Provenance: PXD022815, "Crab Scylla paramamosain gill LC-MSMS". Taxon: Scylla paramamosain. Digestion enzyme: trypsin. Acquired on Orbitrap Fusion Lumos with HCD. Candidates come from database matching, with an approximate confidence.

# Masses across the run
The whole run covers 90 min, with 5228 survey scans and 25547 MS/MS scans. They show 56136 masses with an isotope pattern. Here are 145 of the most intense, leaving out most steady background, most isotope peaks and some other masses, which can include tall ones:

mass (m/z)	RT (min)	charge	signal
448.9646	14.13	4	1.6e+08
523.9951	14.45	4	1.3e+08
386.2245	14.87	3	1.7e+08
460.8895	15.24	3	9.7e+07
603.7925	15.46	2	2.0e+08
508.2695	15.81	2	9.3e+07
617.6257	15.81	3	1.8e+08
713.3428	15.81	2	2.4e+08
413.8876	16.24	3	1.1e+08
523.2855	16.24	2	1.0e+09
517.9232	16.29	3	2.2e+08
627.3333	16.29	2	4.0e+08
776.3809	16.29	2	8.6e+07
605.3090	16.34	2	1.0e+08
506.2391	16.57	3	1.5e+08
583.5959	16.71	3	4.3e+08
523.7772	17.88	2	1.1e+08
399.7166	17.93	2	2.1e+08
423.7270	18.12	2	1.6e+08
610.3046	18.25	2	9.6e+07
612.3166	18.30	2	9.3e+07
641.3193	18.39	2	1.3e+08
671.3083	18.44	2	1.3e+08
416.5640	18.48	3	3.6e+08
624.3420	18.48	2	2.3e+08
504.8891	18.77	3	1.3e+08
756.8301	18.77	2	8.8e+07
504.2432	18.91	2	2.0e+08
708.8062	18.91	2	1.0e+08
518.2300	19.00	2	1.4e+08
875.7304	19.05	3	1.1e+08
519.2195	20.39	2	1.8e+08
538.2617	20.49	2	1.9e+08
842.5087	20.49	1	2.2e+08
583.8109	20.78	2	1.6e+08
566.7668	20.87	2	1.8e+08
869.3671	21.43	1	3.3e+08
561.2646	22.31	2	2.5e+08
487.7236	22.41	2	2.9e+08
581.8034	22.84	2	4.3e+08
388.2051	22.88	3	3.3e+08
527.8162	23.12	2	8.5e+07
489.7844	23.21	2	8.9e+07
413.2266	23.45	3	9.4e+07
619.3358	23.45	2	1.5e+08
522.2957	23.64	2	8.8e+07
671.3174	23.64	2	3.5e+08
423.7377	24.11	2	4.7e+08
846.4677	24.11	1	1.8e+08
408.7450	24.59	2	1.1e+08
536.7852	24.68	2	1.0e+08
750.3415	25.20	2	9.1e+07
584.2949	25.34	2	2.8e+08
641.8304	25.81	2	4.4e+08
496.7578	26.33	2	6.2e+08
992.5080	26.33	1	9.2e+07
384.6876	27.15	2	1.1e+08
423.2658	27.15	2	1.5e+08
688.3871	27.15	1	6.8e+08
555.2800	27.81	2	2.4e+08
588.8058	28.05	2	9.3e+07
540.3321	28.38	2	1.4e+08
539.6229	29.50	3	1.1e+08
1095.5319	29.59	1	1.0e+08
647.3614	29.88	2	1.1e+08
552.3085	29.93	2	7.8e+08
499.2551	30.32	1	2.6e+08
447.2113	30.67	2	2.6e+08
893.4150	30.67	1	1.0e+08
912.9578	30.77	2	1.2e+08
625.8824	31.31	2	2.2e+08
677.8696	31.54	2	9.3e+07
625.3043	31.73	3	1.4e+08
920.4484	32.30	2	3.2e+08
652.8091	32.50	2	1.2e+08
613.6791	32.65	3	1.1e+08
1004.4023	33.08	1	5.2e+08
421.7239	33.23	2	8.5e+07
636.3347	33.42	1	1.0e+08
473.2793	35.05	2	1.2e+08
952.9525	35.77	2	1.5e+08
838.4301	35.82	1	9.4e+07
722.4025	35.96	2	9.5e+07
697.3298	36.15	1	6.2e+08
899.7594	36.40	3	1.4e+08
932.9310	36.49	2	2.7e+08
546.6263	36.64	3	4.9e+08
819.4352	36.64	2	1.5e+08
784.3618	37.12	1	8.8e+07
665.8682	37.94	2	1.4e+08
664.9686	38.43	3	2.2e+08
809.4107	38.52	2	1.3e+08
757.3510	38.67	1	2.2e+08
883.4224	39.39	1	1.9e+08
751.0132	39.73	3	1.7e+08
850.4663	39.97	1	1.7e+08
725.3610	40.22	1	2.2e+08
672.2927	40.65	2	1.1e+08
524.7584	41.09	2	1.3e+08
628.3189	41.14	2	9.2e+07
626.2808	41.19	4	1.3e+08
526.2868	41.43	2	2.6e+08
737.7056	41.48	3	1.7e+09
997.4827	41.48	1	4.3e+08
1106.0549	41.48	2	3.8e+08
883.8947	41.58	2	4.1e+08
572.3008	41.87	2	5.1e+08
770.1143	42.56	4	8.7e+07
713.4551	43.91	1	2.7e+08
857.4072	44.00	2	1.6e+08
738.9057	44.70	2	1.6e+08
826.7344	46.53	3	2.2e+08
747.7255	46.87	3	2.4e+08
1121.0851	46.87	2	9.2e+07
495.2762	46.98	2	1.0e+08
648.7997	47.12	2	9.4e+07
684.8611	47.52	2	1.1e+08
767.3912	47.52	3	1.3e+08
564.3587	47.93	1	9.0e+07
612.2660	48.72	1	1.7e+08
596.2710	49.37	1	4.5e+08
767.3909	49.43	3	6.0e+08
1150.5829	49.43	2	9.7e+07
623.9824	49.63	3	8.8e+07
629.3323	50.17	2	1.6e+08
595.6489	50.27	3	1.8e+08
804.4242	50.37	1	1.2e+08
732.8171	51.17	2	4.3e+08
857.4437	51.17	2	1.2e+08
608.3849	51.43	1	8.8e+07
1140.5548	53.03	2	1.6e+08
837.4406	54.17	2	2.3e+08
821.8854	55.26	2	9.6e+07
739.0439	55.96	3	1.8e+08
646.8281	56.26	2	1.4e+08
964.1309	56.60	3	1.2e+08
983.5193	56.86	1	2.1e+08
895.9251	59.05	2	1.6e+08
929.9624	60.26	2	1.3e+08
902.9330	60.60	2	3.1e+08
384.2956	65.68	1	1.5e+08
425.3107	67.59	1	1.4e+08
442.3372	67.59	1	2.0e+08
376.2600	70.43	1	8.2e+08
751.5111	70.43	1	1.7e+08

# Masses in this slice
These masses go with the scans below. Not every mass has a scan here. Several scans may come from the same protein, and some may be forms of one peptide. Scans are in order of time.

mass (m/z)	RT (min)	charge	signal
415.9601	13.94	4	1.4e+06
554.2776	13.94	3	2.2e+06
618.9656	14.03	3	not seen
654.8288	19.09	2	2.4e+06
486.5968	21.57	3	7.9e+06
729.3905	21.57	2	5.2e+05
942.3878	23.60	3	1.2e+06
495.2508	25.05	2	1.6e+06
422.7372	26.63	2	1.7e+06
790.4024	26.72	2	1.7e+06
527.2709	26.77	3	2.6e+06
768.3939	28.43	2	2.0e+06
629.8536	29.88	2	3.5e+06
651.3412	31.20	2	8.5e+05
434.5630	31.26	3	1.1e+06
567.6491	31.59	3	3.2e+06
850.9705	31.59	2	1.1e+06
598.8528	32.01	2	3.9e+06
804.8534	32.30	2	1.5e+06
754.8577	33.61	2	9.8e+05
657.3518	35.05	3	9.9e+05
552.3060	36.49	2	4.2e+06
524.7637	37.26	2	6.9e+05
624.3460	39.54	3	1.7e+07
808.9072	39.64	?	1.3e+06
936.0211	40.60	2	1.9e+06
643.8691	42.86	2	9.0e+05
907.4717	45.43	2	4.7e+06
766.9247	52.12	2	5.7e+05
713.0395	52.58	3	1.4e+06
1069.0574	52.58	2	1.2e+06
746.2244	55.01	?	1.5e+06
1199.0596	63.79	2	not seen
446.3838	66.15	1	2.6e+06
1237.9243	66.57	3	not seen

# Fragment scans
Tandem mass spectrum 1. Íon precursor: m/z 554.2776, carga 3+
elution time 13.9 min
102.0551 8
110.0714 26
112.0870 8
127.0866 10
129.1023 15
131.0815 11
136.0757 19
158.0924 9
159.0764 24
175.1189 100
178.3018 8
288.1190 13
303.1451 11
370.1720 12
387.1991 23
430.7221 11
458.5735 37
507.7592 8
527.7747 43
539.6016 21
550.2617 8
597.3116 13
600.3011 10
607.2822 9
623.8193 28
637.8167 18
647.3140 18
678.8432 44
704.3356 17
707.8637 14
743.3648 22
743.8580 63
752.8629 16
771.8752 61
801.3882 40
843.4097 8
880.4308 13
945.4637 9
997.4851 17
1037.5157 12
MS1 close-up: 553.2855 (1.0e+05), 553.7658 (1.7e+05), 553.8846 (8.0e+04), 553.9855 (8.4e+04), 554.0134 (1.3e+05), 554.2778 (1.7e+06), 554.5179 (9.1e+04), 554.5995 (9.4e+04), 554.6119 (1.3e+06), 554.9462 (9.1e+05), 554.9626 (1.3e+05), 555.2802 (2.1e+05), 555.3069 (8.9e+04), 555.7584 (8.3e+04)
Ranking:
  TGEYRPRPGPYPDR	high, 99%
From: Collagen IV NC1 domain-containing protein (O3P69_006572, A0AAW0U336)
Peaks accounted for:
- 175.12: y1
- 743.86: b13^2+
- 771.88: y13-NH3^2+
- 678.84: y11-NH3^2+
- 527.77: y9^2+
- 801.39: y7
- 458.57: y11^3+
- 159.08: b2
- 387.20: y3
- 743.36: y12-NH3^2+
- 136.08: immonium Y
- 637.82: b11^2+
- 647.31: y5
- 704.34: b6
- 997.49: b9-NH3
- 597.31: y10-NH3^2+
- 288.12: b3
- 1037.52: y9-NH3
- 370.17: y3-NH3
- 131.08: a2
- 430.72: b7^2+
- 607.28: b5
- 158.09: y1-NH3
- 843.41: b7-NH3
- 112.09: immonium R-NH3
- 507.76: b9^2+
- 102.06: immonium E
- 550.26: y4

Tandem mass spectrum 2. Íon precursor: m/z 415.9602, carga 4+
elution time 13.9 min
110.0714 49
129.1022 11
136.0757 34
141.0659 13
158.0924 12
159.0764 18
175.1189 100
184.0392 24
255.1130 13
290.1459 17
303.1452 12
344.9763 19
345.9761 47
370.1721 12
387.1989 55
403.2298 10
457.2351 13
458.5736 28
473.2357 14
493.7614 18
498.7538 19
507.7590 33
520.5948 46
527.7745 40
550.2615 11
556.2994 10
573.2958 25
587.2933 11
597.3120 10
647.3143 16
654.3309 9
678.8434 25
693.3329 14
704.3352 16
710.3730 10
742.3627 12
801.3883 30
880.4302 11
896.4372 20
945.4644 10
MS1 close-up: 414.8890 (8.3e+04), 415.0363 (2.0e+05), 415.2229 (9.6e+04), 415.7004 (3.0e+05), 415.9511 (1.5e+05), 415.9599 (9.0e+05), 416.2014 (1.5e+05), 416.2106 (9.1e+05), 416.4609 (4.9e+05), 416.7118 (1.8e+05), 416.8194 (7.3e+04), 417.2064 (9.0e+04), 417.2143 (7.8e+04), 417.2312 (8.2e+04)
The same neutral mass as scan 1, in a different charge state and at about the same time. Shared peaks include scan 1's b9^2+, y1, y3, y4, y5, y7, y9^2+ and y11^3+.
Ranking:
  TGEYRPRPGPYPDR	high, 99%
From: Collagen IV NC1 domain-containing protein (O3P69_006572, A0AAW0U336)
Peaks accounted for:
- 175.12: y1
- 387.20: y3
- 520.59: y13^3+
- 527.77: y9^2+
- 136.08: immonium Y
- 507.76: b9^2+
- 801.39: y7
- 458.57: y11^3+
- 678.84: y11-NH3^2+
- 498.75: b9-H2O^2+
- 159.08: b2
- 290.15: y2
- 647.31: y5
- 704.34: b6
- 141.07: b2-H2O
- 370.17: y3-NH3
- 158.09: y1-NH3
- 550.26: y4
- 597.31: y10-NH3^2+

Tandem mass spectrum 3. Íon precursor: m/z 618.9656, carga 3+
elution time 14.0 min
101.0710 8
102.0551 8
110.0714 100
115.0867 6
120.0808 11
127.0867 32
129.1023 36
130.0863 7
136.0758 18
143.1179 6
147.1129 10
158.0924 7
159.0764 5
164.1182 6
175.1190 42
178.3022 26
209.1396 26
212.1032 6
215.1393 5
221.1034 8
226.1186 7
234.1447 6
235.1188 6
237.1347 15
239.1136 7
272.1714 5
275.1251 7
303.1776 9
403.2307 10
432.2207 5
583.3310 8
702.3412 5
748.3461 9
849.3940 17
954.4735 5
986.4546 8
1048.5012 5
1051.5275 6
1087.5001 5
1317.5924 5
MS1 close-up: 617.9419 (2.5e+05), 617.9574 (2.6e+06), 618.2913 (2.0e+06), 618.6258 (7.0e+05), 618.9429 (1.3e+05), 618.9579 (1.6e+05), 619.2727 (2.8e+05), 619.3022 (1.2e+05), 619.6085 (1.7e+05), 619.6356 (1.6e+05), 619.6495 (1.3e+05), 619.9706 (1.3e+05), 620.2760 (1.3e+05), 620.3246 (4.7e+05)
Ranking:
  HVSTITETHTTEDVER	high, 99%
From: Papillote (O3P69_010031, A0AAW0SN52)
Peaks accounted for:
- 110.07: immonium H
- 175.12: y1
- 209.14: a2
- 849.39: y7
- 237.13: b2
- 403.23: y3
- 748.35: y6
- 986.45: y8
- 102.06: immonium E
- 221.10: int TH-H2O
- 239.11: int TH
- 158.09: y1-NH3
- 1317.59: y11
- 215.14: int TI
- 1087.50: y9

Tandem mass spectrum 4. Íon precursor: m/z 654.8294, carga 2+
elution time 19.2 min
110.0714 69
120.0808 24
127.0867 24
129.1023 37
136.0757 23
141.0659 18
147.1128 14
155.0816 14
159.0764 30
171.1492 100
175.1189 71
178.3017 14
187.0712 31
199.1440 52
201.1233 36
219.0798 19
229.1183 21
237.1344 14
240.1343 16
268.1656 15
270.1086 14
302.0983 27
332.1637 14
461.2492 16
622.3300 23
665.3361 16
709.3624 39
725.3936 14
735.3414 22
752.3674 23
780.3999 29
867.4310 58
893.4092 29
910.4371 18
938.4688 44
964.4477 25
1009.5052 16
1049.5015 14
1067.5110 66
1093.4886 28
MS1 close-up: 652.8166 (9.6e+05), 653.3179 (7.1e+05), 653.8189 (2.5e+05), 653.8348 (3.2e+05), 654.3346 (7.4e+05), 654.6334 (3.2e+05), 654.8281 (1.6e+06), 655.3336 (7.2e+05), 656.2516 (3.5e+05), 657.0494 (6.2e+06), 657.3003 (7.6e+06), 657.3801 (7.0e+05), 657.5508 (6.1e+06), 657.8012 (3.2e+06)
Ranking:
  [Carbamyl]-VVEASASGFKDR	medium, 65%
From: Adenosylhomocysteinase (O3P69_002437, A0AAW0UNQ7), if the peptide is right
Peaks accounted for:
- 175.12: y1
- 1067.51: y10
- 867.43: y8
- 938.47: y9
- 709.36: y6
- 780.40: y7
- 120.08: immonium F
- 622.33: y5
- 1049.50: y10-H2O

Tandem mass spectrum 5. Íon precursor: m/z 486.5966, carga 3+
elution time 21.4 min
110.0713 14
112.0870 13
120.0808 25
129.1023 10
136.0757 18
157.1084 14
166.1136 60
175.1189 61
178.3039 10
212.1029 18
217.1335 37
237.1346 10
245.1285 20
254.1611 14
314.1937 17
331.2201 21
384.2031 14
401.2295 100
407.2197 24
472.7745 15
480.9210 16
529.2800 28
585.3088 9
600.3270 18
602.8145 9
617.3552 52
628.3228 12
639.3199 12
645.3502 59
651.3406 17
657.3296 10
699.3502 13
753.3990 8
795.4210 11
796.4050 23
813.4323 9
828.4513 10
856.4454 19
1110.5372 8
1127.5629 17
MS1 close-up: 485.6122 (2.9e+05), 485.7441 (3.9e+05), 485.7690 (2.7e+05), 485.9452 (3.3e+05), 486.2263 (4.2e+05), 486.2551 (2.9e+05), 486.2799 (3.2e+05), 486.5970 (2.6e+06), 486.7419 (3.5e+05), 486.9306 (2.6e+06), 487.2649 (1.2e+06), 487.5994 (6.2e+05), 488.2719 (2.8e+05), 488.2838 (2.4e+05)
Ranking:
  RPFPFPNVGDRR	high, 99%
From: Collagen IV NC1 domain-containing protein (O3P69_006572, A0AAW0U336)
Peaks accounted for:
- 401.23: b3
- 175.12: y1
- 166.11: y2^2+
- 645.35: b5
- 617.36: a5
- 217.13: int PF-CO
- 529.28: y9^2+
- 120.08: immonium F
- 407.22: y7^2+
- 796.41: y7-NH3
- 331.22: y2
- 245.13: int PF
- 856.45: b7
- 212.10: int PN
- 314.19: y2-NH3
- 651.34: y11^2+
- 1127.56: b10
- 480.92: prec-NH3^3+
- 384.20: b3-NH3
- 254.16: b2
- 157.11: y1-H2O
- 112.09: immonium R-NH3
- 699.35: y6-NH3
- 639.32: int PNVGDR
- 628.32: b5-NH3
- 795.42: y7-H2O
- 828.45: a7
- 237.13: b2-NH3
- 813.43: y7
- 585.31: y5-NH3
- 602.81: y10^2+
- 1110.54: b10-NH3

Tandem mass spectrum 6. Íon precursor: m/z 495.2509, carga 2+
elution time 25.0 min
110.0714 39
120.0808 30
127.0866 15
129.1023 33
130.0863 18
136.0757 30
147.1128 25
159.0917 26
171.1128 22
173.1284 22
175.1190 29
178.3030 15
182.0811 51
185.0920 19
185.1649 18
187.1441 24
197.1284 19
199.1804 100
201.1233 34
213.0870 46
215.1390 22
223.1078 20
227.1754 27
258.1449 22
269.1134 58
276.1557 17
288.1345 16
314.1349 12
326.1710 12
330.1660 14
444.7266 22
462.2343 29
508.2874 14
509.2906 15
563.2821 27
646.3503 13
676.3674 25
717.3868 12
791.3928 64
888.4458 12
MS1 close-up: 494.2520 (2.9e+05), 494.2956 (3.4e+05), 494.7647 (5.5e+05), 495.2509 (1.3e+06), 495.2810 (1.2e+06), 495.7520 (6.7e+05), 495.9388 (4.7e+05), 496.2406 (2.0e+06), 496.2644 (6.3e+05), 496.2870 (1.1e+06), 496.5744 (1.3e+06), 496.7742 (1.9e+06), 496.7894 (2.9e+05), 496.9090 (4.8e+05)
Ranking:
  TPDLTWEK	high, 99%
From: Adenosylhomocysteinase (O3P69_002437, A0AAW0UNQ7)
Peaks accounted for:
- 791.39: y6
- 129.10: y1-H2O
- 462.23: y3
- 563.28: y4
- 159.09: immonium W
- 676.37: y5
- 147.11: y1
- 444.73: y7^2+
- 258.14: y2-H2O
- 171.11: a2
- 130.09: y1-NH3
- 276.16: y2
- 330.17: int DLT
- 326.17: int PDL
- 314.13: b3
- 888.45: y7

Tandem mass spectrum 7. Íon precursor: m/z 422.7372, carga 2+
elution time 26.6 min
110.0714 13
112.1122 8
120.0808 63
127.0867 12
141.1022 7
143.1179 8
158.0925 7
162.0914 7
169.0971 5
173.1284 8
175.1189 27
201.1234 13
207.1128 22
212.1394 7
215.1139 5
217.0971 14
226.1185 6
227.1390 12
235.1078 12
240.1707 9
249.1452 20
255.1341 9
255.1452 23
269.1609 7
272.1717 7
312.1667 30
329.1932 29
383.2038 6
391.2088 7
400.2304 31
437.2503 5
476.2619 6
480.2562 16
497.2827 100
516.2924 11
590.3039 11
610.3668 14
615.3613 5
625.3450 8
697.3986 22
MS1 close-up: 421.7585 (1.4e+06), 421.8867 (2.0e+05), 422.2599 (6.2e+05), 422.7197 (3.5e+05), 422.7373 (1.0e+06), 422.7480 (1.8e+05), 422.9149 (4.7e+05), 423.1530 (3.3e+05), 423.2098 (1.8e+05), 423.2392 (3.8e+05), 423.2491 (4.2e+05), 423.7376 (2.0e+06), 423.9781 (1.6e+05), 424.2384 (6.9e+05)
Ranking:
  FSLPAGPR	high, 99%
From: Adenosylhomocysteinase (O3P69_002437, A0AAW0UNQ7)
Peaks accounted for:
- 497.28: y5
- 120.08: immonium F
- 400.23: y4
- 312.17: y3-NH3
- 329.19: y3
- 175.12: y1
- 255.15: y2-NH3
- 207.11: a2
- 697.40: y7
- 249.15: y5^2+
- 480.26: y5-NH3
- 217.10: b2-H2O
- 610.37: y6
- 201.12: int SL
- 235.11: b2
- 173.13: int SL-CO
- 158.09: y1-NH3
- 272.17: y2
- 141.10: int PA-CO
- 383.20: y4-NH3
- 226.12: int PAG
- 169.10: int PA

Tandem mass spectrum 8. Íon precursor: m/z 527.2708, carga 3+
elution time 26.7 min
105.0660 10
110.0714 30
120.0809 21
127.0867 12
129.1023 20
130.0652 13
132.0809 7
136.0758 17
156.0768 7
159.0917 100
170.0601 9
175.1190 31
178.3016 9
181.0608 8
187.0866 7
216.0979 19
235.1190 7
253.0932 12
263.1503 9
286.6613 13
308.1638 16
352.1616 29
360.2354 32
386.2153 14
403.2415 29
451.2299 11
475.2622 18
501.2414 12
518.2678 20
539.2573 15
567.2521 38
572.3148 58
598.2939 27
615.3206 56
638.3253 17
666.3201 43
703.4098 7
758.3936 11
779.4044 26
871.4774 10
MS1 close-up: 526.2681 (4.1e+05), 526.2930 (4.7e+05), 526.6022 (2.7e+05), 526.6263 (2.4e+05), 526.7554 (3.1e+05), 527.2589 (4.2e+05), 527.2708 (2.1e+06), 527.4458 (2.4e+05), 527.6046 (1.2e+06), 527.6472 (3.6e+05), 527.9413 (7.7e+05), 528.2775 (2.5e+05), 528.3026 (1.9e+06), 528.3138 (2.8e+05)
Ranking:
  SQVDHVLWPDGK[Carbamyl]R	fairly high, 90%
From: Adenosylhomocysteinase (O3P69_002437, A0AAW0UNQ7)
Peaks accounted for:
- 159.09: immonium W
- 615.32: y5
- 666.32: b6
- 567.25: b5
- 175.12: y1
- 110.07: immonium H
- 403.24: y3
- 352.16: int VDH
- 598.29: y5-NH3
- 779.40: b7
- 518.27: y4
- 216.10: b2
- 638.33: a6
- 308.16: y5^2+
- 539.26: a5
- 386.22: y3-NH3
- 253.09: int DH
- 501.24: y4-NH3
- 451.23: int VDHV

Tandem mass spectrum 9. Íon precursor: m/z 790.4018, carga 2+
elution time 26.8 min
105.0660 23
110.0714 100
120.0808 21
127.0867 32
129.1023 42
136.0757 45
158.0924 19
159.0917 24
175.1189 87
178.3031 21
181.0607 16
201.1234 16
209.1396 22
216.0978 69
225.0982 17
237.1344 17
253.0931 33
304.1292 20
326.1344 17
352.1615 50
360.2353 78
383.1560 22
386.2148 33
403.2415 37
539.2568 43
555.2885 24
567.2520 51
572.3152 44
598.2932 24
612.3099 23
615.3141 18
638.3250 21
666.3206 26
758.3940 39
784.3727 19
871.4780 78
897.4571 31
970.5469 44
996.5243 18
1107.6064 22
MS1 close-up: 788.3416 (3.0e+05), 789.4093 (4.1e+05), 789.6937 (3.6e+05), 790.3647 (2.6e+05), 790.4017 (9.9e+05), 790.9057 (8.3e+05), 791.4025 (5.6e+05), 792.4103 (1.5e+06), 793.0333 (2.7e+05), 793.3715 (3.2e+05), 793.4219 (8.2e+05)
The same neutral mass and time as scan 8, whose b2, b5, b6, y3 and y5 are here too. So this is probably the same peptide, though this scan can't settle it alone.
Ranking: unidentified

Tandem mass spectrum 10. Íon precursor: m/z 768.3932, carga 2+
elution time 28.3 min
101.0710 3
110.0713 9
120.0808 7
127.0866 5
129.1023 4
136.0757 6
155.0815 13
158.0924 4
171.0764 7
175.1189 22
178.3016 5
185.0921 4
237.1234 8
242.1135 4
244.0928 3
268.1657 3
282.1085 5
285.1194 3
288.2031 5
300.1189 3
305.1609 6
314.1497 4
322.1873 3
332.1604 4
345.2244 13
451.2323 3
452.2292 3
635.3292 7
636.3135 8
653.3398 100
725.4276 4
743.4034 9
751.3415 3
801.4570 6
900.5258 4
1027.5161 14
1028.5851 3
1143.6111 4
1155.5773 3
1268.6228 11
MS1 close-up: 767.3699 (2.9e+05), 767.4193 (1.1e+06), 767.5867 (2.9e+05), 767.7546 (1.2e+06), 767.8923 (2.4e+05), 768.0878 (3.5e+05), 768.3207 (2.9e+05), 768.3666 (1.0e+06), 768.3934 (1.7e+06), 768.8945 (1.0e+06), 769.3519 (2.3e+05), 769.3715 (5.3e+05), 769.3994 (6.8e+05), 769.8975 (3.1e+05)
Ranking:
  TYQDQVNTINAIR	high, 99%
From: Uncharacterized protein (O3P69_013696, A0AAW0SPD7)
Peaks accounted for:
- 175.12: y1
- 237.12: a2
- 136.08: immonium Y
- 801.46: y7
- 288.20: y2
- 158.09: y1-NH3
- 900.53: y8
- 1143.61: y10
- 1028.59: y9
- 101.07: immonium Q

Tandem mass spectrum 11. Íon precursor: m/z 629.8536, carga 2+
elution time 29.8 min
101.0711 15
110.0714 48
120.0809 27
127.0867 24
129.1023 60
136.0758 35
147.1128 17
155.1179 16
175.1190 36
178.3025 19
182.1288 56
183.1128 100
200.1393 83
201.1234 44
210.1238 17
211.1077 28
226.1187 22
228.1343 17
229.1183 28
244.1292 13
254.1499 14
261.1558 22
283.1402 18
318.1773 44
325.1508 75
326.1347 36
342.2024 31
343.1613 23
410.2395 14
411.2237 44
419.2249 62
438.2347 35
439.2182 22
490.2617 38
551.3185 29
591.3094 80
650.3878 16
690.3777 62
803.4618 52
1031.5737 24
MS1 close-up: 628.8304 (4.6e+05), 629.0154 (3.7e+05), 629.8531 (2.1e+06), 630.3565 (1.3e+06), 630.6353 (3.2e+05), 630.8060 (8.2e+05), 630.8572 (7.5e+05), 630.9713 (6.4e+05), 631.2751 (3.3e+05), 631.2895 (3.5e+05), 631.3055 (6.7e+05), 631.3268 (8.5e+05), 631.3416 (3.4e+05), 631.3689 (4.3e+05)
Ranking:
  QVDILVTATGNK	high, 99%
From: Adenosylhomocysteinase (O3P69_002437, A0AAW0UNQ7)
Peaks accounted for:
- 183.11: int VT-H2O
- 200.14: a2
- 591.31: y6
- 325.15: b3-H2O
- 690.38: y7
- 419.22: y4
- 129.10: y1-H2O
- 803.46: y8
- 318.18: y3
- 201.12: int VT
- 490.26: y5
- 326.13: b3-NH3
- 438.23: b4-H2O
- 342.20: int DIL
- 551.32: b5-H2O
- 229.12: int DI
- 211.11: b2-NH3
- 1031.57: y10
- 343.16: b3
- 261.16: y2
- 439.22: b4-NH3
- 147.11: y1
- 210.12: b2-H2O
- 228.13: b2
- 650.39: b6-H2O
- 101.07: a1
- 244.13: y2-NH3

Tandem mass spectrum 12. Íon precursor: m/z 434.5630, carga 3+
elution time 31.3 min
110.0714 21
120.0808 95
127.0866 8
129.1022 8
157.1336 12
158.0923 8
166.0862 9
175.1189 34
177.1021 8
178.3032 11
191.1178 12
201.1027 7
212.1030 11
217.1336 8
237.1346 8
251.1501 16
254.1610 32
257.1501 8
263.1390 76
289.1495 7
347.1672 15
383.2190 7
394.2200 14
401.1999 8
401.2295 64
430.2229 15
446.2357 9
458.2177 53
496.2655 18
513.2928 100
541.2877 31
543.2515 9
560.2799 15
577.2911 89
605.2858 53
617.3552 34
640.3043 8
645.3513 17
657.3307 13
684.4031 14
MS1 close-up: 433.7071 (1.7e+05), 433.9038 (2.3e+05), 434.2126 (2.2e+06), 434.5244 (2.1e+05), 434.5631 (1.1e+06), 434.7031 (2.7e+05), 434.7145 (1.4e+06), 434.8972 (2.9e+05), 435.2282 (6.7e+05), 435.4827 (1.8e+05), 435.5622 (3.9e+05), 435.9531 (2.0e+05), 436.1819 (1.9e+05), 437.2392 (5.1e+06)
Relative to scan 5, the neutral mass is about 156.10 Da lighter. Recurring here: scan 5's b2, b3, b5 and y1. Moved by the same mass: scan 5's y7 to 657.33 (y6 here).
Ranking:
  RPFPFPNVGDR	high, 99%
From: Collagen IV NC1 domain-containing protein (O3P69_006572, A0AAW0U336)
Peaks accounted for:
- 120.08: immonium F
- 401.23: b3
- 175.12: y1
- 617.36: a5
- 254.16: b2
- 645.35: b5
- 560.28: y5
- 347.17: y3
- 657.33: y6
- 543.25: y5-NH3
- 446.24: y4
- 158.09: y1-NH3
- 237.13: b2-NH3
- 640.30: y6-NH3
- 383.22: b3-H2O

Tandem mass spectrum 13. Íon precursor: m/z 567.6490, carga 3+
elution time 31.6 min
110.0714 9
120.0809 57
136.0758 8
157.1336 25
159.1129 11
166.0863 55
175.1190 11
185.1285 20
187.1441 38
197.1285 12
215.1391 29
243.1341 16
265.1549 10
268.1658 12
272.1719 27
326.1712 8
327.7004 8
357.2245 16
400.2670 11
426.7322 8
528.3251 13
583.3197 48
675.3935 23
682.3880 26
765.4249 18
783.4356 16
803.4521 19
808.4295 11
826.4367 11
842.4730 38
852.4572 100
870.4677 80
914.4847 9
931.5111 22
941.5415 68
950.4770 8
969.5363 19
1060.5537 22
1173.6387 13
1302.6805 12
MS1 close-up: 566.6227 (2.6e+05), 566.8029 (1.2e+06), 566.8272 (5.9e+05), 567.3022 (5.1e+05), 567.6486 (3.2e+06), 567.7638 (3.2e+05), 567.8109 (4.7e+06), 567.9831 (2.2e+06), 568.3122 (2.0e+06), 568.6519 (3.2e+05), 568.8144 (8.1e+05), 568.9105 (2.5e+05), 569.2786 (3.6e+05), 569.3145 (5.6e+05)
Ranking:
  LATIELEQQFQKPR	high, 99%
From: Collagen IV NC1 domain-containing protein (O3P69_006572, A0AAW0U336)
Peaks accounted for:
- 120.08: immonium F
- 272.17: y2
- 157.13: a2
- 675.39: y5
- 931.51: y7
- 1060.55: y8
- 185.13: b2
- 803.45: y6
- 1173.64: y9
- 528.33: y4
- 1302.68: y10
- 268.17: b3-H2O
- 175.12: y1
- 400.27: y3
- 914.48: y7-NH3

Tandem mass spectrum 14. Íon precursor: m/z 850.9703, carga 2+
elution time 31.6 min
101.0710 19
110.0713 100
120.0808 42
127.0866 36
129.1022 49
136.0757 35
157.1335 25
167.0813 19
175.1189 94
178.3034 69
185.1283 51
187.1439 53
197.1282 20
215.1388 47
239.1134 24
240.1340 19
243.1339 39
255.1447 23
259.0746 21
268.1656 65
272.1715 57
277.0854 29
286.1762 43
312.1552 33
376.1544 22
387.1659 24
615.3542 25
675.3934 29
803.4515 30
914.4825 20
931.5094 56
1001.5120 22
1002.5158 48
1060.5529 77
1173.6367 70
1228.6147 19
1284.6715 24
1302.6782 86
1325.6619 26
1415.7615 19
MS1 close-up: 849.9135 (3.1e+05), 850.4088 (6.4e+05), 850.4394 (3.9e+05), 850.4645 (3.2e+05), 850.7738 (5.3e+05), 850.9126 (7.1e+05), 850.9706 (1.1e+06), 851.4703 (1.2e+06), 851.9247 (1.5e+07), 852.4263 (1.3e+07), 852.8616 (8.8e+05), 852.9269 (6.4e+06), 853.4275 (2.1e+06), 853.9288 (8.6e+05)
Same neutral mass as scan 13, at another charge and at about the same time. Recurring here: that scan's b2, y1, y2, y5, y6, y7, y8 and y10.
Ranking:
  LATIELEQQFQKPR	high, 99%
From: Collagen IV NC1 domain-containing protein (O3P69_006572, A0AAW0U336)
Peaks accounted for:
- 175.12: y1
- 1302.68: y10
- 1060.55: y8
- 268.17: b3-H2O
- 272.17: y2
- 931.51: y7
- 187.14: int TI-CO
- 185.13: b2
- 215.14: int TI
- 286.18: b3
- 120.08: immonium F
- 243.13: int IE
- 803.45: y6
- 675.39: y5
- 157.13: a2
- 255.14: y2-NH3
- 914.48: y7-NH3
- 197.13: int TI-H2O
- 1415.76: y11
- 101.07: immonium Q

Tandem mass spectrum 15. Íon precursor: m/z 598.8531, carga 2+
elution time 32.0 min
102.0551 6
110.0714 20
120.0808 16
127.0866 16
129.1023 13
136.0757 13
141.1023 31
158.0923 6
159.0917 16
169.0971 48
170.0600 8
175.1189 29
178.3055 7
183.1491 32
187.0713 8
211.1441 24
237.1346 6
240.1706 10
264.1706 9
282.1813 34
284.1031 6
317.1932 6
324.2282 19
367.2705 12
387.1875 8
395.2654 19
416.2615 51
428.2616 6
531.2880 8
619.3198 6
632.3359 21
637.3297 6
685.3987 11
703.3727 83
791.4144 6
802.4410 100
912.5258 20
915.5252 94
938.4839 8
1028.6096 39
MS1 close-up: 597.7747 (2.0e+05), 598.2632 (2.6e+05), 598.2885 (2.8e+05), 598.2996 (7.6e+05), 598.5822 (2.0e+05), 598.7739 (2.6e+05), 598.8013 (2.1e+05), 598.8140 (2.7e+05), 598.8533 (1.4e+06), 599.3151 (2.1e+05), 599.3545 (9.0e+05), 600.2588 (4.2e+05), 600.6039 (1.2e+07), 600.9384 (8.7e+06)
Ranking:
  APILVATDVAAR	high, 99%
From: RNA helicase (O3P69_008172, A0AAW0T0B3)
Peaks accounted for:
- 802.44: y8
- 915.53: y9
- 703.37: y7
- 416.26: y4
- 169.10: b2
- 1028.61: y10
- 282.18: b3
- 183.15: int PI-CO
- 141.10: a2
- 175.12: y1
- 211.14: int PI
- 632.34: y6
- 324.23: int PIL
- 395.27: b4
- 367.27: a4
- 264.17: b3-H2O
- 531.29: y5
- 387.19: int VATD
- 317.19: y3
- 158.09: y1-NH3

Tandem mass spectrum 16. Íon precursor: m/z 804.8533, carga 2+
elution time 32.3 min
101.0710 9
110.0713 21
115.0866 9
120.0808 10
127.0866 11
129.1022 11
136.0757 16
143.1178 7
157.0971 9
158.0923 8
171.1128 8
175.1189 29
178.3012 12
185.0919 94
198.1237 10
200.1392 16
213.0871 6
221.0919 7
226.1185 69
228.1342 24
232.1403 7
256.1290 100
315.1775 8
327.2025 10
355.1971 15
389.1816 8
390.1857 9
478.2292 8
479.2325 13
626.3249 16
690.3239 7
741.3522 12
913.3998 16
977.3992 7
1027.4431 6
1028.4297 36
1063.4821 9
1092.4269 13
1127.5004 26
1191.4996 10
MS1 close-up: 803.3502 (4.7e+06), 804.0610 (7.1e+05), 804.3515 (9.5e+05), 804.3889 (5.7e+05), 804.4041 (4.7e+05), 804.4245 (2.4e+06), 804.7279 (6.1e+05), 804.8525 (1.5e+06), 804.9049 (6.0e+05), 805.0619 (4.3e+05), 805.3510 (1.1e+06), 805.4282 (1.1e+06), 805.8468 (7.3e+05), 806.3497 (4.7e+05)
Ranking:
  [Acetyl]-AAAVVNGDDVM[Oxidation]EM[Oxidation]GR	low, 55%
From: Adenosylhomocysteinase (O3P69_002437, A0AAW0UNQ7), if the peptide is right
Peaks accounted for:
- 256.13: b3
- 185.09: b2
- 175.12: y1
- 228.13: a3
- 355.20: b4
- 327.20: a4
- 157.10: a2
- 315.18: y3-CH4SO
- 158.09: y1-NH3
- 977.40: y9-CH4SO
- 232.14: y2
- 690.32: y6-CH4SO

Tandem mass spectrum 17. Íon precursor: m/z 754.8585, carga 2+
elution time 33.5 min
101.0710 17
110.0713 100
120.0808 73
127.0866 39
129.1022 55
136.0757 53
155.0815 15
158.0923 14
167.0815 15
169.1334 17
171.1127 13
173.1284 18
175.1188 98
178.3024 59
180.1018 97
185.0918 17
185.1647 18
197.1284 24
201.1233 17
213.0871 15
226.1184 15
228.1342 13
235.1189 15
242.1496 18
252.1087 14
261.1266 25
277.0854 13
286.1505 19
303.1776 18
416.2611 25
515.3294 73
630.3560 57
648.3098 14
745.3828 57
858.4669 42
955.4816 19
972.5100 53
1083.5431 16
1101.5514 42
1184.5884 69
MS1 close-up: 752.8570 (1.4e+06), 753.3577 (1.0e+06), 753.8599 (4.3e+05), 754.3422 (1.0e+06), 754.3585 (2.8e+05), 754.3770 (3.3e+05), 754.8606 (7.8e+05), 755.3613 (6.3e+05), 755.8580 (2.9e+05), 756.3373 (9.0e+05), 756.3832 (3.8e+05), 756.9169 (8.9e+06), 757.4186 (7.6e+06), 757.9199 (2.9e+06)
Ranking:
  IM[Oxidation]M[Oxidation]ENIDDVLQR	high, 99%
From: Vesicle-trafficking protein SEC22b-B (O3P69_005347, A0AAW0UBY0)
Peaks accounted for:
- 175.12: y1
- 515.33: y4
- 1184.59: y10-CH4SO
- 630.36: y5
- 745.38: y6
- 972.51: y8
- 1101.55: y9
- 858.47: y7
- 416.26: y3
- 261.13: b2
- 197.13: b2-CH4SO
- 955.48: y8-NH3
- 286.15: y2-NH3
- 303.18: y2
- 242.15: int LQ
- 101.07: immonium Q
- 1083.54: y9-H2O
- 158.09: y1-NH3
- 277.09: int M[Oxidation]E
- 228.13: int NI

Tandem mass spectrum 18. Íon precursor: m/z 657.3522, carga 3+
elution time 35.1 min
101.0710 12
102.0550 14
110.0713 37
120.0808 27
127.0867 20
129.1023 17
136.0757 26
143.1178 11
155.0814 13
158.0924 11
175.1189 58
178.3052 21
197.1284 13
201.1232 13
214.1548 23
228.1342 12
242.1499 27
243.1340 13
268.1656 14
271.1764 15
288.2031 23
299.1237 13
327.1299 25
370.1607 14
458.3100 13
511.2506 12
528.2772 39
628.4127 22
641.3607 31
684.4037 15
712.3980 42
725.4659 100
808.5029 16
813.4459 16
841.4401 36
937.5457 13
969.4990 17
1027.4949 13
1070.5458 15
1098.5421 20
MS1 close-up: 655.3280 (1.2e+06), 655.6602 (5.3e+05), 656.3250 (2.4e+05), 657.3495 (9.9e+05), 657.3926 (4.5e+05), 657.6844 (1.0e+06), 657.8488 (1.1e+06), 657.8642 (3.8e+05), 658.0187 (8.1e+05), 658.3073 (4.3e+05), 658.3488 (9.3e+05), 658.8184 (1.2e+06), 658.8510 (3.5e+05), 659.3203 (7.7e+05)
Ranking:
  REIEIAEQEM[Oxidation]PGIVALR	high, 99%
From: Adenosylhomocysteinase (O3P69_002437, A0AAW0UNQ7)
Peaks accounted for:
- 725.47: y7
- 175.12: y1
- 712.40: b6
- 528.28: b4
- 841.44: b7
- 641.36: b5
- 288.20: y2
- 628.41: y6
- 1098.54: b9
- 127.09: int PG-CO
- 969.50: b8
- 813.45: a7
- 808.50: y8-CH4SO
- 684.40: a6
- 271.18: y2-NH3
- 1070.55: a9
- 268.17: int PGI
- 102.06: immonium E
- 458.31: y4
- 243.13: int EI
- 937.55: y9-CH4SO
- 155.08: int PG
- 511.25: b4-NH3
- 101.07: immonium Q
- 158.09: y1-NH3

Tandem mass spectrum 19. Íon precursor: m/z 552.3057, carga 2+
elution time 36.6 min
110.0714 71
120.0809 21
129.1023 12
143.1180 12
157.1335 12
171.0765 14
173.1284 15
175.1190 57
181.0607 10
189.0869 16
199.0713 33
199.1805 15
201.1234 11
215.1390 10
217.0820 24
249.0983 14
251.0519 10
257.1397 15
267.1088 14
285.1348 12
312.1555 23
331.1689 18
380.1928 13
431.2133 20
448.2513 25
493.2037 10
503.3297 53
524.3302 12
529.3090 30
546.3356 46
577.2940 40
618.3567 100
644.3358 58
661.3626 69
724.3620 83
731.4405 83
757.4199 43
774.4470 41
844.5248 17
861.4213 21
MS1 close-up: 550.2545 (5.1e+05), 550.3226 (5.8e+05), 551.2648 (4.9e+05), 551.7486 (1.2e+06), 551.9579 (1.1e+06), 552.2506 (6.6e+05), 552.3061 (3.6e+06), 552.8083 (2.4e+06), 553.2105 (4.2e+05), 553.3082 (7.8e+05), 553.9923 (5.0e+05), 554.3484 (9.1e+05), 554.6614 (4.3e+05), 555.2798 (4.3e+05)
Ranking:
  ESIIDSLK[Carbamyl]R	fairly high, 85%
From: Adenosylhomocysteinase (O3P69_002437, A0AAW0UNQ7)
Peaks accounted for:
- 661.36: y5
- 644.34: y5-NH3
- 175.12: y1
- 546.34: y4
- 757.42: y6-NH3
- 774.45: y6
- 199.07: b2-H2O
- 529.31: y4-NH3
- 217.08: b2
- 312.16: b3-H2O
- 189.09: a2

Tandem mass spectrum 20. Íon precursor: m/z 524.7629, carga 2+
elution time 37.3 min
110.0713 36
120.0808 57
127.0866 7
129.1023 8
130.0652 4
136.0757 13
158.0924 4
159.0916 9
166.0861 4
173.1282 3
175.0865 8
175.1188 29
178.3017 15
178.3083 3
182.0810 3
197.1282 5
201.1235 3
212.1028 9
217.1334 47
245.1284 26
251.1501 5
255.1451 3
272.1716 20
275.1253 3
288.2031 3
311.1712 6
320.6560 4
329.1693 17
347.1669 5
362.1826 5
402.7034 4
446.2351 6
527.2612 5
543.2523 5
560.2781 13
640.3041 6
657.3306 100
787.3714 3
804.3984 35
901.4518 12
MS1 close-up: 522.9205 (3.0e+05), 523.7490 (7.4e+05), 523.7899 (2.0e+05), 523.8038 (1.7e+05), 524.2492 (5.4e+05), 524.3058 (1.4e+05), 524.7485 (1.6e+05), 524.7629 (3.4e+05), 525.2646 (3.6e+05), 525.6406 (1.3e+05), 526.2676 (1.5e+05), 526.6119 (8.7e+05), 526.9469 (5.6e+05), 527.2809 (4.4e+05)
Relative to scan 12, this peptide measures about 253.16 Da lighter. The peaks in common include scan 12's y1, y3, y4, y5 and y6.
Ranking:
  FPFPNVGDR	high, 99%
From: Collagen IV NC1 domain-containing protein (O3P69_006572, A0AAW0U336)
Peaks accounted for:
- 657.33: y6
- 120.08: immonium F
- 217.13: a2
- 804.40: y7
- 175.12: y1
- 245.13: b2
- 329.17: y6^2+
- 560.28: y5
- 901.45: y8
- 212.10: int PN
- 640.30: y6-NH3
- 446.24: y4
- 311.17: int PNV
- 543.25: y5-NH3
- 347.17: y3
- 402.70: y7^2+
- 320.66: y6-NH3^2+
- 158.09: y1-NH3
- 787.37: y7-NH3

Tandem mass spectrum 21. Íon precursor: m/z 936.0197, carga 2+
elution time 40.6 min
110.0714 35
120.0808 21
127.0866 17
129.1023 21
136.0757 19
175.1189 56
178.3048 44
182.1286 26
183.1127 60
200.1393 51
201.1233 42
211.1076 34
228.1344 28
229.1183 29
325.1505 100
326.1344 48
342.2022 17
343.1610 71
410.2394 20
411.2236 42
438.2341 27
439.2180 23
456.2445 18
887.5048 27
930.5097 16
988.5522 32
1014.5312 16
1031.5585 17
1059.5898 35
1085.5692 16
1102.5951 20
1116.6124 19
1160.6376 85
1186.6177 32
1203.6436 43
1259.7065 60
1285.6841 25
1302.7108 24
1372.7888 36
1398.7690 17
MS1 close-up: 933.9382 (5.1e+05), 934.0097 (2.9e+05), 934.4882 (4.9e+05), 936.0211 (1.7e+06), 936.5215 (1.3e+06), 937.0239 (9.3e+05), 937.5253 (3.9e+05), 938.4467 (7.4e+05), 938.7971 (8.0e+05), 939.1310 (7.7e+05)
Ranking:
  QVDILVTATGNK[Carbamyl]NVVTR	low, 40%
From: Adenosylhomocysteinase (O3P69_002437, A0AAW0UNQ7), if the peptide is right
Peaks accounted for:
- 325.15: b3-H2O
- 343.16: b3
- 183.11: int VT-H2O
- 175.12: y1
- 200.14: a2
- 326.13: b3-NH3
- 1203.64: y11
- 201.12: int VT
- 211.11: b2-NH3
- 1186.62: y11-NH3
- 229.12: int DI
- 228.13: b2
- 438.23: b4-H2O
- 1285.68: y12-NH3
- 1302.71: y12
- 439.22: b4-NH3
- 1102.60: y10
- 456.24: b4
- 342.20: int DIL
- 1031.56: y9
- 1398.77: y13-NH3
- 1014.53: y9-NH3
- 1085.57: y10-NH3
- 930.51: y8

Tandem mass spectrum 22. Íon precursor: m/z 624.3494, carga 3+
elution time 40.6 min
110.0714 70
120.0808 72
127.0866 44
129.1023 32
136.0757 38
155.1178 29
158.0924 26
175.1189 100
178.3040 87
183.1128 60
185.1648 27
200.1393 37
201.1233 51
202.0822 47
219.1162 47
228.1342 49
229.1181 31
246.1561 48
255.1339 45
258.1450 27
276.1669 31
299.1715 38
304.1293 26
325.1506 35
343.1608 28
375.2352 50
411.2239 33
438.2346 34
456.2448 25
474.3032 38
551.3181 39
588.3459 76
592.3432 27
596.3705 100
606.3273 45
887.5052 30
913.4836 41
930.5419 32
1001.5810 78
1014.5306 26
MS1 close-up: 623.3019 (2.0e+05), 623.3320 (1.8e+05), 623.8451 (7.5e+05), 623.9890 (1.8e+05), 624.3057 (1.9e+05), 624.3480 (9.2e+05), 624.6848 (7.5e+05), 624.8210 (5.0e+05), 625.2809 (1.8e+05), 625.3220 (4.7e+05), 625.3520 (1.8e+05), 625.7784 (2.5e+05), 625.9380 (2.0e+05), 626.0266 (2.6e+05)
Ranking:
  QVDILVTATGNK[Carbamyl]NVVTR	medium, 80%
From: Adenosylhomocysteinase (O3P69_002437, A0AAW0UNQ7), if the peptide is right
Peaks accounted for:
- 175.12: y1
- 588.35: y5
- 375.24: y3
- 228.13: b2
- 913.48: y8-NH3
- 551.32: b5-H2O
- 474.30: y4
- 200.14: a2
- 325.15: b3-H2O
- 438.23: b4-H2O
- 276.17: y2
- 343.16: b3
- 1014.53: y9-NH3
- 158.09: y1-NH3
- 456.24: b4

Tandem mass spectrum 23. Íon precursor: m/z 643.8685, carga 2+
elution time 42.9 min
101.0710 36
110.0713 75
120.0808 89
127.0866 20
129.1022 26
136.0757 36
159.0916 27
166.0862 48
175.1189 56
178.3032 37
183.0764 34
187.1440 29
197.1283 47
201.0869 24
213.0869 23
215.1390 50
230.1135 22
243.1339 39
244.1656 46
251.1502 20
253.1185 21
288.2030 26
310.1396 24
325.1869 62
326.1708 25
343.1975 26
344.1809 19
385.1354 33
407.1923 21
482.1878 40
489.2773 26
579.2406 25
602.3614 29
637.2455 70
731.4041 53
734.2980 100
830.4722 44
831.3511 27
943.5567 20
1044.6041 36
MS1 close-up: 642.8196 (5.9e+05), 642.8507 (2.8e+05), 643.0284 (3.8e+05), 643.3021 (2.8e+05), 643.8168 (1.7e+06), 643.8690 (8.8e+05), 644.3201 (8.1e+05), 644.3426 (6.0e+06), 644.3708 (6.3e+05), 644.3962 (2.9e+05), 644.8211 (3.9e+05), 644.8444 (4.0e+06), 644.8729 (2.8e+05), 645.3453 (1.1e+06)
Ranking:
  IETLVELGASVR	high, 99%
From: Adenosylhomocysteinase (O3P69_002437, A0AAW0UNQ7)
Peaks accounted for:
- 175.12: y1
- 731.40: y7
- 215.14: a2
- 830.47: y8
- 243.13: b2
- 1044.60: y10
- 602.36: y6
- 489.28: y5
- 326.17: b3-H2O
- 943.56: y9
- 344.18: b3

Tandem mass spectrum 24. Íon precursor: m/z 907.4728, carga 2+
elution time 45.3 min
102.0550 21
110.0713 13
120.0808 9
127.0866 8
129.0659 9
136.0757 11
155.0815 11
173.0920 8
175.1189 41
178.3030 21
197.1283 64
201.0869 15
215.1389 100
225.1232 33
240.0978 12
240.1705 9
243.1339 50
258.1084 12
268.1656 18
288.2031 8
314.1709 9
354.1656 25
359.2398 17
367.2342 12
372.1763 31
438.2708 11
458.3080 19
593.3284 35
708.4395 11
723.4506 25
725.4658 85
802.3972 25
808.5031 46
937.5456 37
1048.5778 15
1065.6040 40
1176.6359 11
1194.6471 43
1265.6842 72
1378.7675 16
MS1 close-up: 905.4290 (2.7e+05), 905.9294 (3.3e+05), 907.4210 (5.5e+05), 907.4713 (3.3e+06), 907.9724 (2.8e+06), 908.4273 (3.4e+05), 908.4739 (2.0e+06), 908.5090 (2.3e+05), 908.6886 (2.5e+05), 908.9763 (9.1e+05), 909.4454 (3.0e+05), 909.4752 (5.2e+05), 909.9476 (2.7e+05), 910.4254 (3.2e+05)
Against scan 18, this peptide measures about 156.10 Da lighter. Recurring here: scan 18's y1, y2, y4 and y7. Shifted by that mass: that scan's b4 to 372.18 (b3 here).
Ranking:
  EIEIAEQEM[Oxidation]PGIVALR	fairly high, 90%
From: Adenosylhomocysteinase (O3P69_002437, A0AAW0UNQ7)
Peaks accounted for:
- 215.14: a2
- 725.47: y7
- 1265.68: y12-CH4SO
- 243.13: b2
- 808.50: y8-CH4SO
- 1194.65: y11-CH4SO
- 175.12: y1
- 1065.60: y10-CH4SO
- 937.55: y9-CH4SO
- 225.12: b2-H2O
- 372.18: b3
- 354.17: b3-H2O
- 102.06: a1
- 458.31: y4
- 268.17: int PGI
- 359.24: y3
- 1378.77: y13-CH4SO
- 201.09: int AE
- 258.11: int EQ
- 240.10: int EQ-H2O
- 367.23: int PGIV
- 155.08: int PG
- 438.27: int PGIVA
- 708.44: y7-NH3
- 314.17: int EIA
- 288.20: y2
- 127.09: int PG-CO
- 173.09: int AE-CO

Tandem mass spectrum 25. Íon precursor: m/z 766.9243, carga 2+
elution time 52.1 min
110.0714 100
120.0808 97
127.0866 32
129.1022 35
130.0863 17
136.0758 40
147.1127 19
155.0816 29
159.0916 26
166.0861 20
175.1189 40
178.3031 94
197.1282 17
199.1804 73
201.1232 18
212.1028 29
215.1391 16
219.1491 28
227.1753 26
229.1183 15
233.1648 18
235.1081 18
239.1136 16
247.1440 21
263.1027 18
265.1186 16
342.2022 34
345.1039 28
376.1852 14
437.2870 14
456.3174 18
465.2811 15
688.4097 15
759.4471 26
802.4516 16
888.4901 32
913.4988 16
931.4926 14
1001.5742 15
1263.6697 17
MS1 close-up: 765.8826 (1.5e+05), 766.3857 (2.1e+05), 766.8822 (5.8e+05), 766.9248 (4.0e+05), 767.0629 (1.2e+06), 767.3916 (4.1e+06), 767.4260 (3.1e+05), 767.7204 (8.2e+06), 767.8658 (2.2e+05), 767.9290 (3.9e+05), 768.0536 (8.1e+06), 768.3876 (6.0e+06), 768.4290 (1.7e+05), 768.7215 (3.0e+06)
Ranking: no confident match

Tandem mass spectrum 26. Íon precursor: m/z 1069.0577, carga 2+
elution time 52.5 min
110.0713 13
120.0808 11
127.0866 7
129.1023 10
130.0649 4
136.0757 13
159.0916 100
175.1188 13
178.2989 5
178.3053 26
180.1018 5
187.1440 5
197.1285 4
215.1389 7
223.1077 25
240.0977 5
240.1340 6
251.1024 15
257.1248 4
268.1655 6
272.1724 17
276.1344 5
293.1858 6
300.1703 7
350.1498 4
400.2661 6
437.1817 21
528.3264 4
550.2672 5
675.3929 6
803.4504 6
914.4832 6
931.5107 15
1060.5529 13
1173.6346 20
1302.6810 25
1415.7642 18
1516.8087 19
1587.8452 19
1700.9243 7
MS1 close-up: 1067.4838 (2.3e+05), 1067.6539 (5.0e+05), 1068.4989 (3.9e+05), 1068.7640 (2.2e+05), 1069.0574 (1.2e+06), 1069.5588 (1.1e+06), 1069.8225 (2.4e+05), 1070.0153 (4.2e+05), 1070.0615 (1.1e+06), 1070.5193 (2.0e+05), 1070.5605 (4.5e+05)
Relative to scan 14, this peptide measures about 436.17 Da heavier. Shared peaks include that scan's y1, y2, y5, y6, y7, y8, y10 and y11.
Ranking:
  SYWLATIELEQQFQKPR	high, 99%
From: Collagen IV NC1 domain-containing protein (O3P69_006572, A0AAW0U336)
Peaks accounted for:
- 159.09: immonium W
- 1302.68: y10
- 223.11: a2
- 437.18: b3
- 1173.63: y9
- 1587.85: y13
- 1516.81: y12
- 1415.76: y11
- 272.17: y2
- 931.51: y7
- 251.10: b2
- 175.12: y1
- 136.08: immonium Y
- 1060.55: y8
- 120.08: immonium F
- 215.14: int TI
- 1700.92: y14
- 300.17: int WL
- 914.48: y7-NH3
- 803.45: y6
- 675.39: y5
- 400.27: y3
- 276.13: int QF
- 550.27: b4
- 187.14: int TI-CO
- 257.12: int QQ
- 350.15: int YW
- 197.13: int TI-H2O
- 528.33: y4

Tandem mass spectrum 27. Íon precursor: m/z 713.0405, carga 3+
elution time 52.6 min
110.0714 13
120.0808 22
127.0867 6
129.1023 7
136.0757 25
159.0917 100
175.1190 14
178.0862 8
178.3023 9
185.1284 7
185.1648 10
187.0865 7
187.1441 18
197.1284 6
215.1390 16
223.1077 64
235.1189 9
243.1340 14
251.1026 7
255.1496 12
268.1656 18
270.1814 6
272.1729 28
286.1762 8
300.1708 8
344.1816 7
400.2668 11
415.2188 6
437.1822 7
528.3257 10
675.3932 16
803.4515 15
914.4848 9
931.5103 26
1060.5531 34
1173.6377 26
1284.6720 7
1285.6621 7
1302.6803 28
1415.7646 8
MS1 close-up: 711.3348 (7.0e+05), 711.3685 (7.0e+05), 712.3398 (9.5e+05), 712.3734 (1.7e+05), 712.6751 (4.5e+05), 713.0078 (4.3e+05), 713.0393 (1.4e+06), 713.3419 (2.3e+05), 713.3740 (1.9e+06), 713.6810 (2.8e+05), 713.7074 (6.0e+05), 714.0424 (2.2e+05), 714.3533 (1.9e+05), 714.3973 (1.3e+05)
The same neutral mass as scan 26, in a different charge state and at about the same time. Recurring here: scan 26's y4, y5, y6, y7, y8, y9, y10 and y11.
Ranking:
  SYWLATIELEQQFQKPR	high, 99%
From: Collagen IV NC1 domain-containing protein (O3P69_006572, A0AAW0U336)
Peaks accounted for:
- 159.09: immonium W
- 223.11: a2
- 1060.55: y8
- 272.17: y2
- 1302.68: y10
- 1173.64: y9
- 931.51: y7
- 136.08: immonium Y
- 120.08: immonium F
- 187.14: int TI-CO
- 268.17: int LAT-H2O
- 675.39: y5
- 215.14: int TI
- 803.45: y6
- 243.13: int IE
- 175.12: y1
- 400.27: y3
- 528.33: y4
- 914.48: y7-NH3
- 300.17: int WL
- 286.18: int LAT
- 1415.76: y11
- 251.10: b2
- 344.18: int TIE
- 437.18: b3
- 1285.66: y10-NH3
- 185.13: int LA
- 1284.67: y10-H2O
- 197.13: int TI-H2O
- 415.22: int ATIE

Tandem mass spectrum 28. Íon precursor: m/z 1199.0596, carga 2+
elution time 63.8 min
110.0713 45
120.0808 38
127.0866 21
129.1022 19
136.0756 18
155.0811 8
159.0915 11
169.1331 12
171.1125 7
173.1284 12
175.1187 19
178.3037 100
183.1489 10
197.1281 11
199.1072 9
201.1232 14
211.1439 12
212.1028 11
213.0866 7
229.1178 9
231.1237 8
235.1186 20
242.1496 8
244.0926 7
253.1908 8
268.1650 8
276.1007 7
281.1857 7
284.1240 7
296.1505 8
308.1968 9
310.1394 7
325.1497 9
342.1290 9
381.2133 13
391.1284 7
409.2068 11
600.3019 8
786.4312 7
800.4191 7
Ranking: unidentified

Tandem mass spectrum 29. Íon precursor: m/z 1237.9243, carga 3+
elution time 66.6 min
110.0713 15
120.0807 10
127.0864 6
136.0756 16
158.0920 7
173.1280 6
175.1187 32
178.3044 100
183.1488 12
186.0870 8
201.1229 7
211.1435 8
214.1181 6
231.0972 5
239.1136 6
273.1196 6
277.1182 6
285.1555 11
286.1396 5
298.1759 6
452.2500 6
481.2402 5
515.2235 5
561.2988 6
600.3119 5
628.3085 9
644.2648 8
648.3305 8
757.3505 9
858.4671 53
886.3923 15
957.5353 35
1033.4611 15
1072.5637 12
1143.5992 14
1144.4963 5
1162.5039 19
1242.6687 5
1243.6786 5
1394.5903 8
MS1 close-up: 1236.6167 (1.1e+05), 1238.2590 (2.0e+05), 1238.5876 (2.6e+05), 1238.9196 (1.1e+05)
Ranking: none found

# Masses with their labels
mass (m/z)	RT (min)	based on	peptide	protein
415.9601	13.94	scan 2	TGEYRPRPGPYPDR	Collagen IV NC1 domain-containing protein (A0AAW0U336)
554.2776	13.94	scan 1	TGEYRPRPGPYPDR	Collagen IV NC1 domain-containing protein (A0AAW0U336)
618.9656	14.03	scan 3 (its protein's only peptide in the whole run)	HVSTITETHTTEDVER	Papillote (A0AAW0SN52) (rests on one peptide)
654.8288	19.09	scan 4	[Carbamyl]-VVEASASGFKDR (uncertain)	Adenosylhomocysteinase (A0AAW0UNQ7), if the peptide is right
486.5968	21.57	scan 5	RPFPFPNVGDRR	Collagen IV NC1 domain-containing protein (A0AAW0U336)
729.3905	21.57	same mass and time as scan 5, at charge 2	RPFPFPNVGDRR	Collagen IV NC1 domain-containing protein (A0AAW0U336)
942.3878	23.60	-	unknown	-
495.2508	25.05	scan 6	TPDLTWEK	Adenosylhomocysteinase (A0AAW0UNQ7)
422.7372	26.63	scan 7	FSLPAGPR	Adenosylhomocysteinase (A0AAW0UNQ7)
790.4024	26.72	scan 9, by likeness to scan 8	SQVDHVLWPDGK[Carbamyl]R	Adenosylhomocysteinase (A0AAW0UNQ7)
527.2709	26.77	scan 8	SQVDHVLWPDGK[Carbamyl]R	Adenosylhomocysteinase (A0AAW0UNQ7)
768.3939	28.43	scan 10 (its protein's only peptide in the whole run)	TYQDQVNTINAIR	Uncharacterized protein (A0AAW0SPD7) (rests on one peptide)
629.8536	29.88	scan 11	QVDILVTATGNK	Adenosylhomocysteinase (A0AAW0UNQ7)
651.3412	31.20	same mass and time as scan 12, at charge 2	RPFPFPNVGDR	Collagen IV NC1 domain-containing protein (A0AAW0U336)
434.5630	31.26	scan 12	RPFPFPNVGDR	Collagen IV NC1 domain-containing protein (A0AAW0U336)
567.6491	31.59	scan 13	LATIELEQQFQKPR	Collagen IV NC1 domain-containing protein (A0AAW0U336)
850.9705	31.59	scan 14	LATIELEQQFQKPR	Collagen IV NC1 domain-containing protein (A0AAW0U336)
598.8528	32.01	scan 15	APILVATDVAAR	RNA helicase (A0AAW0T0B3)
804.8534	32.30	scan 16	[Acetyl]-AAAVVNGDDVM[Oxidation]EM[Oxidation]GR (uncertain)	Adenosylhomocysteinase (A0AAW0UNQ7), if the peptide is right
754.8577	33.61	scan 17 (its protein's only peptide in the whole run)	IM[Oxidation]M[Oxidation]ENIDDVLQR	Vesicle-trafficking protein SEC22b-B (A0AAW0UBY0) (rests on one peptide)
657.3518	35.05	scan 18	REIEIAEQEM[Oxidation]PGIVALR	Adenosylhomocysteinase (A0AAW0UNQ7)
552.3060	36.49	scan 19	ESIIDSLK[Carbamyl]R	Adenosylhomocysteinase (A0AAW0UNQ7)
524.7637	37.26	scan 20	FPFPNVGDR	Collagen IV NC1 domain-containing protein (A0AAW0U336)
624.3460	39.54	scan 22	QVDILVTATGNK[Carbamyl]NVVTR (uncertain)	Adenosylhomocysteinase (A0AAW0UNQ7), if the peptide is right
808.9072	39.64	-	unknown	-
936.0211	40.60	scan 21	QVDILVTATGNK[Carbamyl]NVVTR (only a guess)	Adenosylhomocysteinase (A0AAW0UNQ7), if the peptide is right
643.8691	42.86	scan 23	IETLVELGASVR	Adenosylhomocysteinase (A0AAW0UNQ7)
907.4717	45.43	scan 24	EIEIAEQEM[Oxidation]PGIVALR	Adenosylhomocysteinase (A0AAW0UNQ7)
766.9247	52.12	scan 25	unknown	-
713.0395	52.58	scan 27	SYWLATIELEQQFQKPR	Collagen IV NC1 domain-containing protein (A0AAW0U336)
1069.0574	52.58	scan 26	SYWLATIELEQQFQKPR	Collagen IV NC1 domain-containing protein (A0AAW0U336)
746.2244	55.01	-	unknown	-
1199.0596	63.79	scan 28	unknown	-
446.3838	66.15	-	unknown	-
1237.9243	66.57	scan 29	unknown	-

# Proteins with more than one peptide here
- Scans 1, 2, 5, 12, 13, 14, 20, 26 and 27: 6 peptides of Collagen IV NC1 domain-containing protein (O3P69_006572, A0AAW0U336). These scans cover residues 102-118 and 158-183 of its 191 residues.
- Scans 6, 7, 8, 11, 18, 19, 23 and 24: 8 peptides of Adenosylhomocysteinase (O3P69_002437, A0AAW0UNQ7). These scans cover residues 42-49, 106-122, 150-161, 283-291, 354-365, 399-406 and 409-421 of its 518 residues. Scans 4, 16, 21 and 22 may belong here too.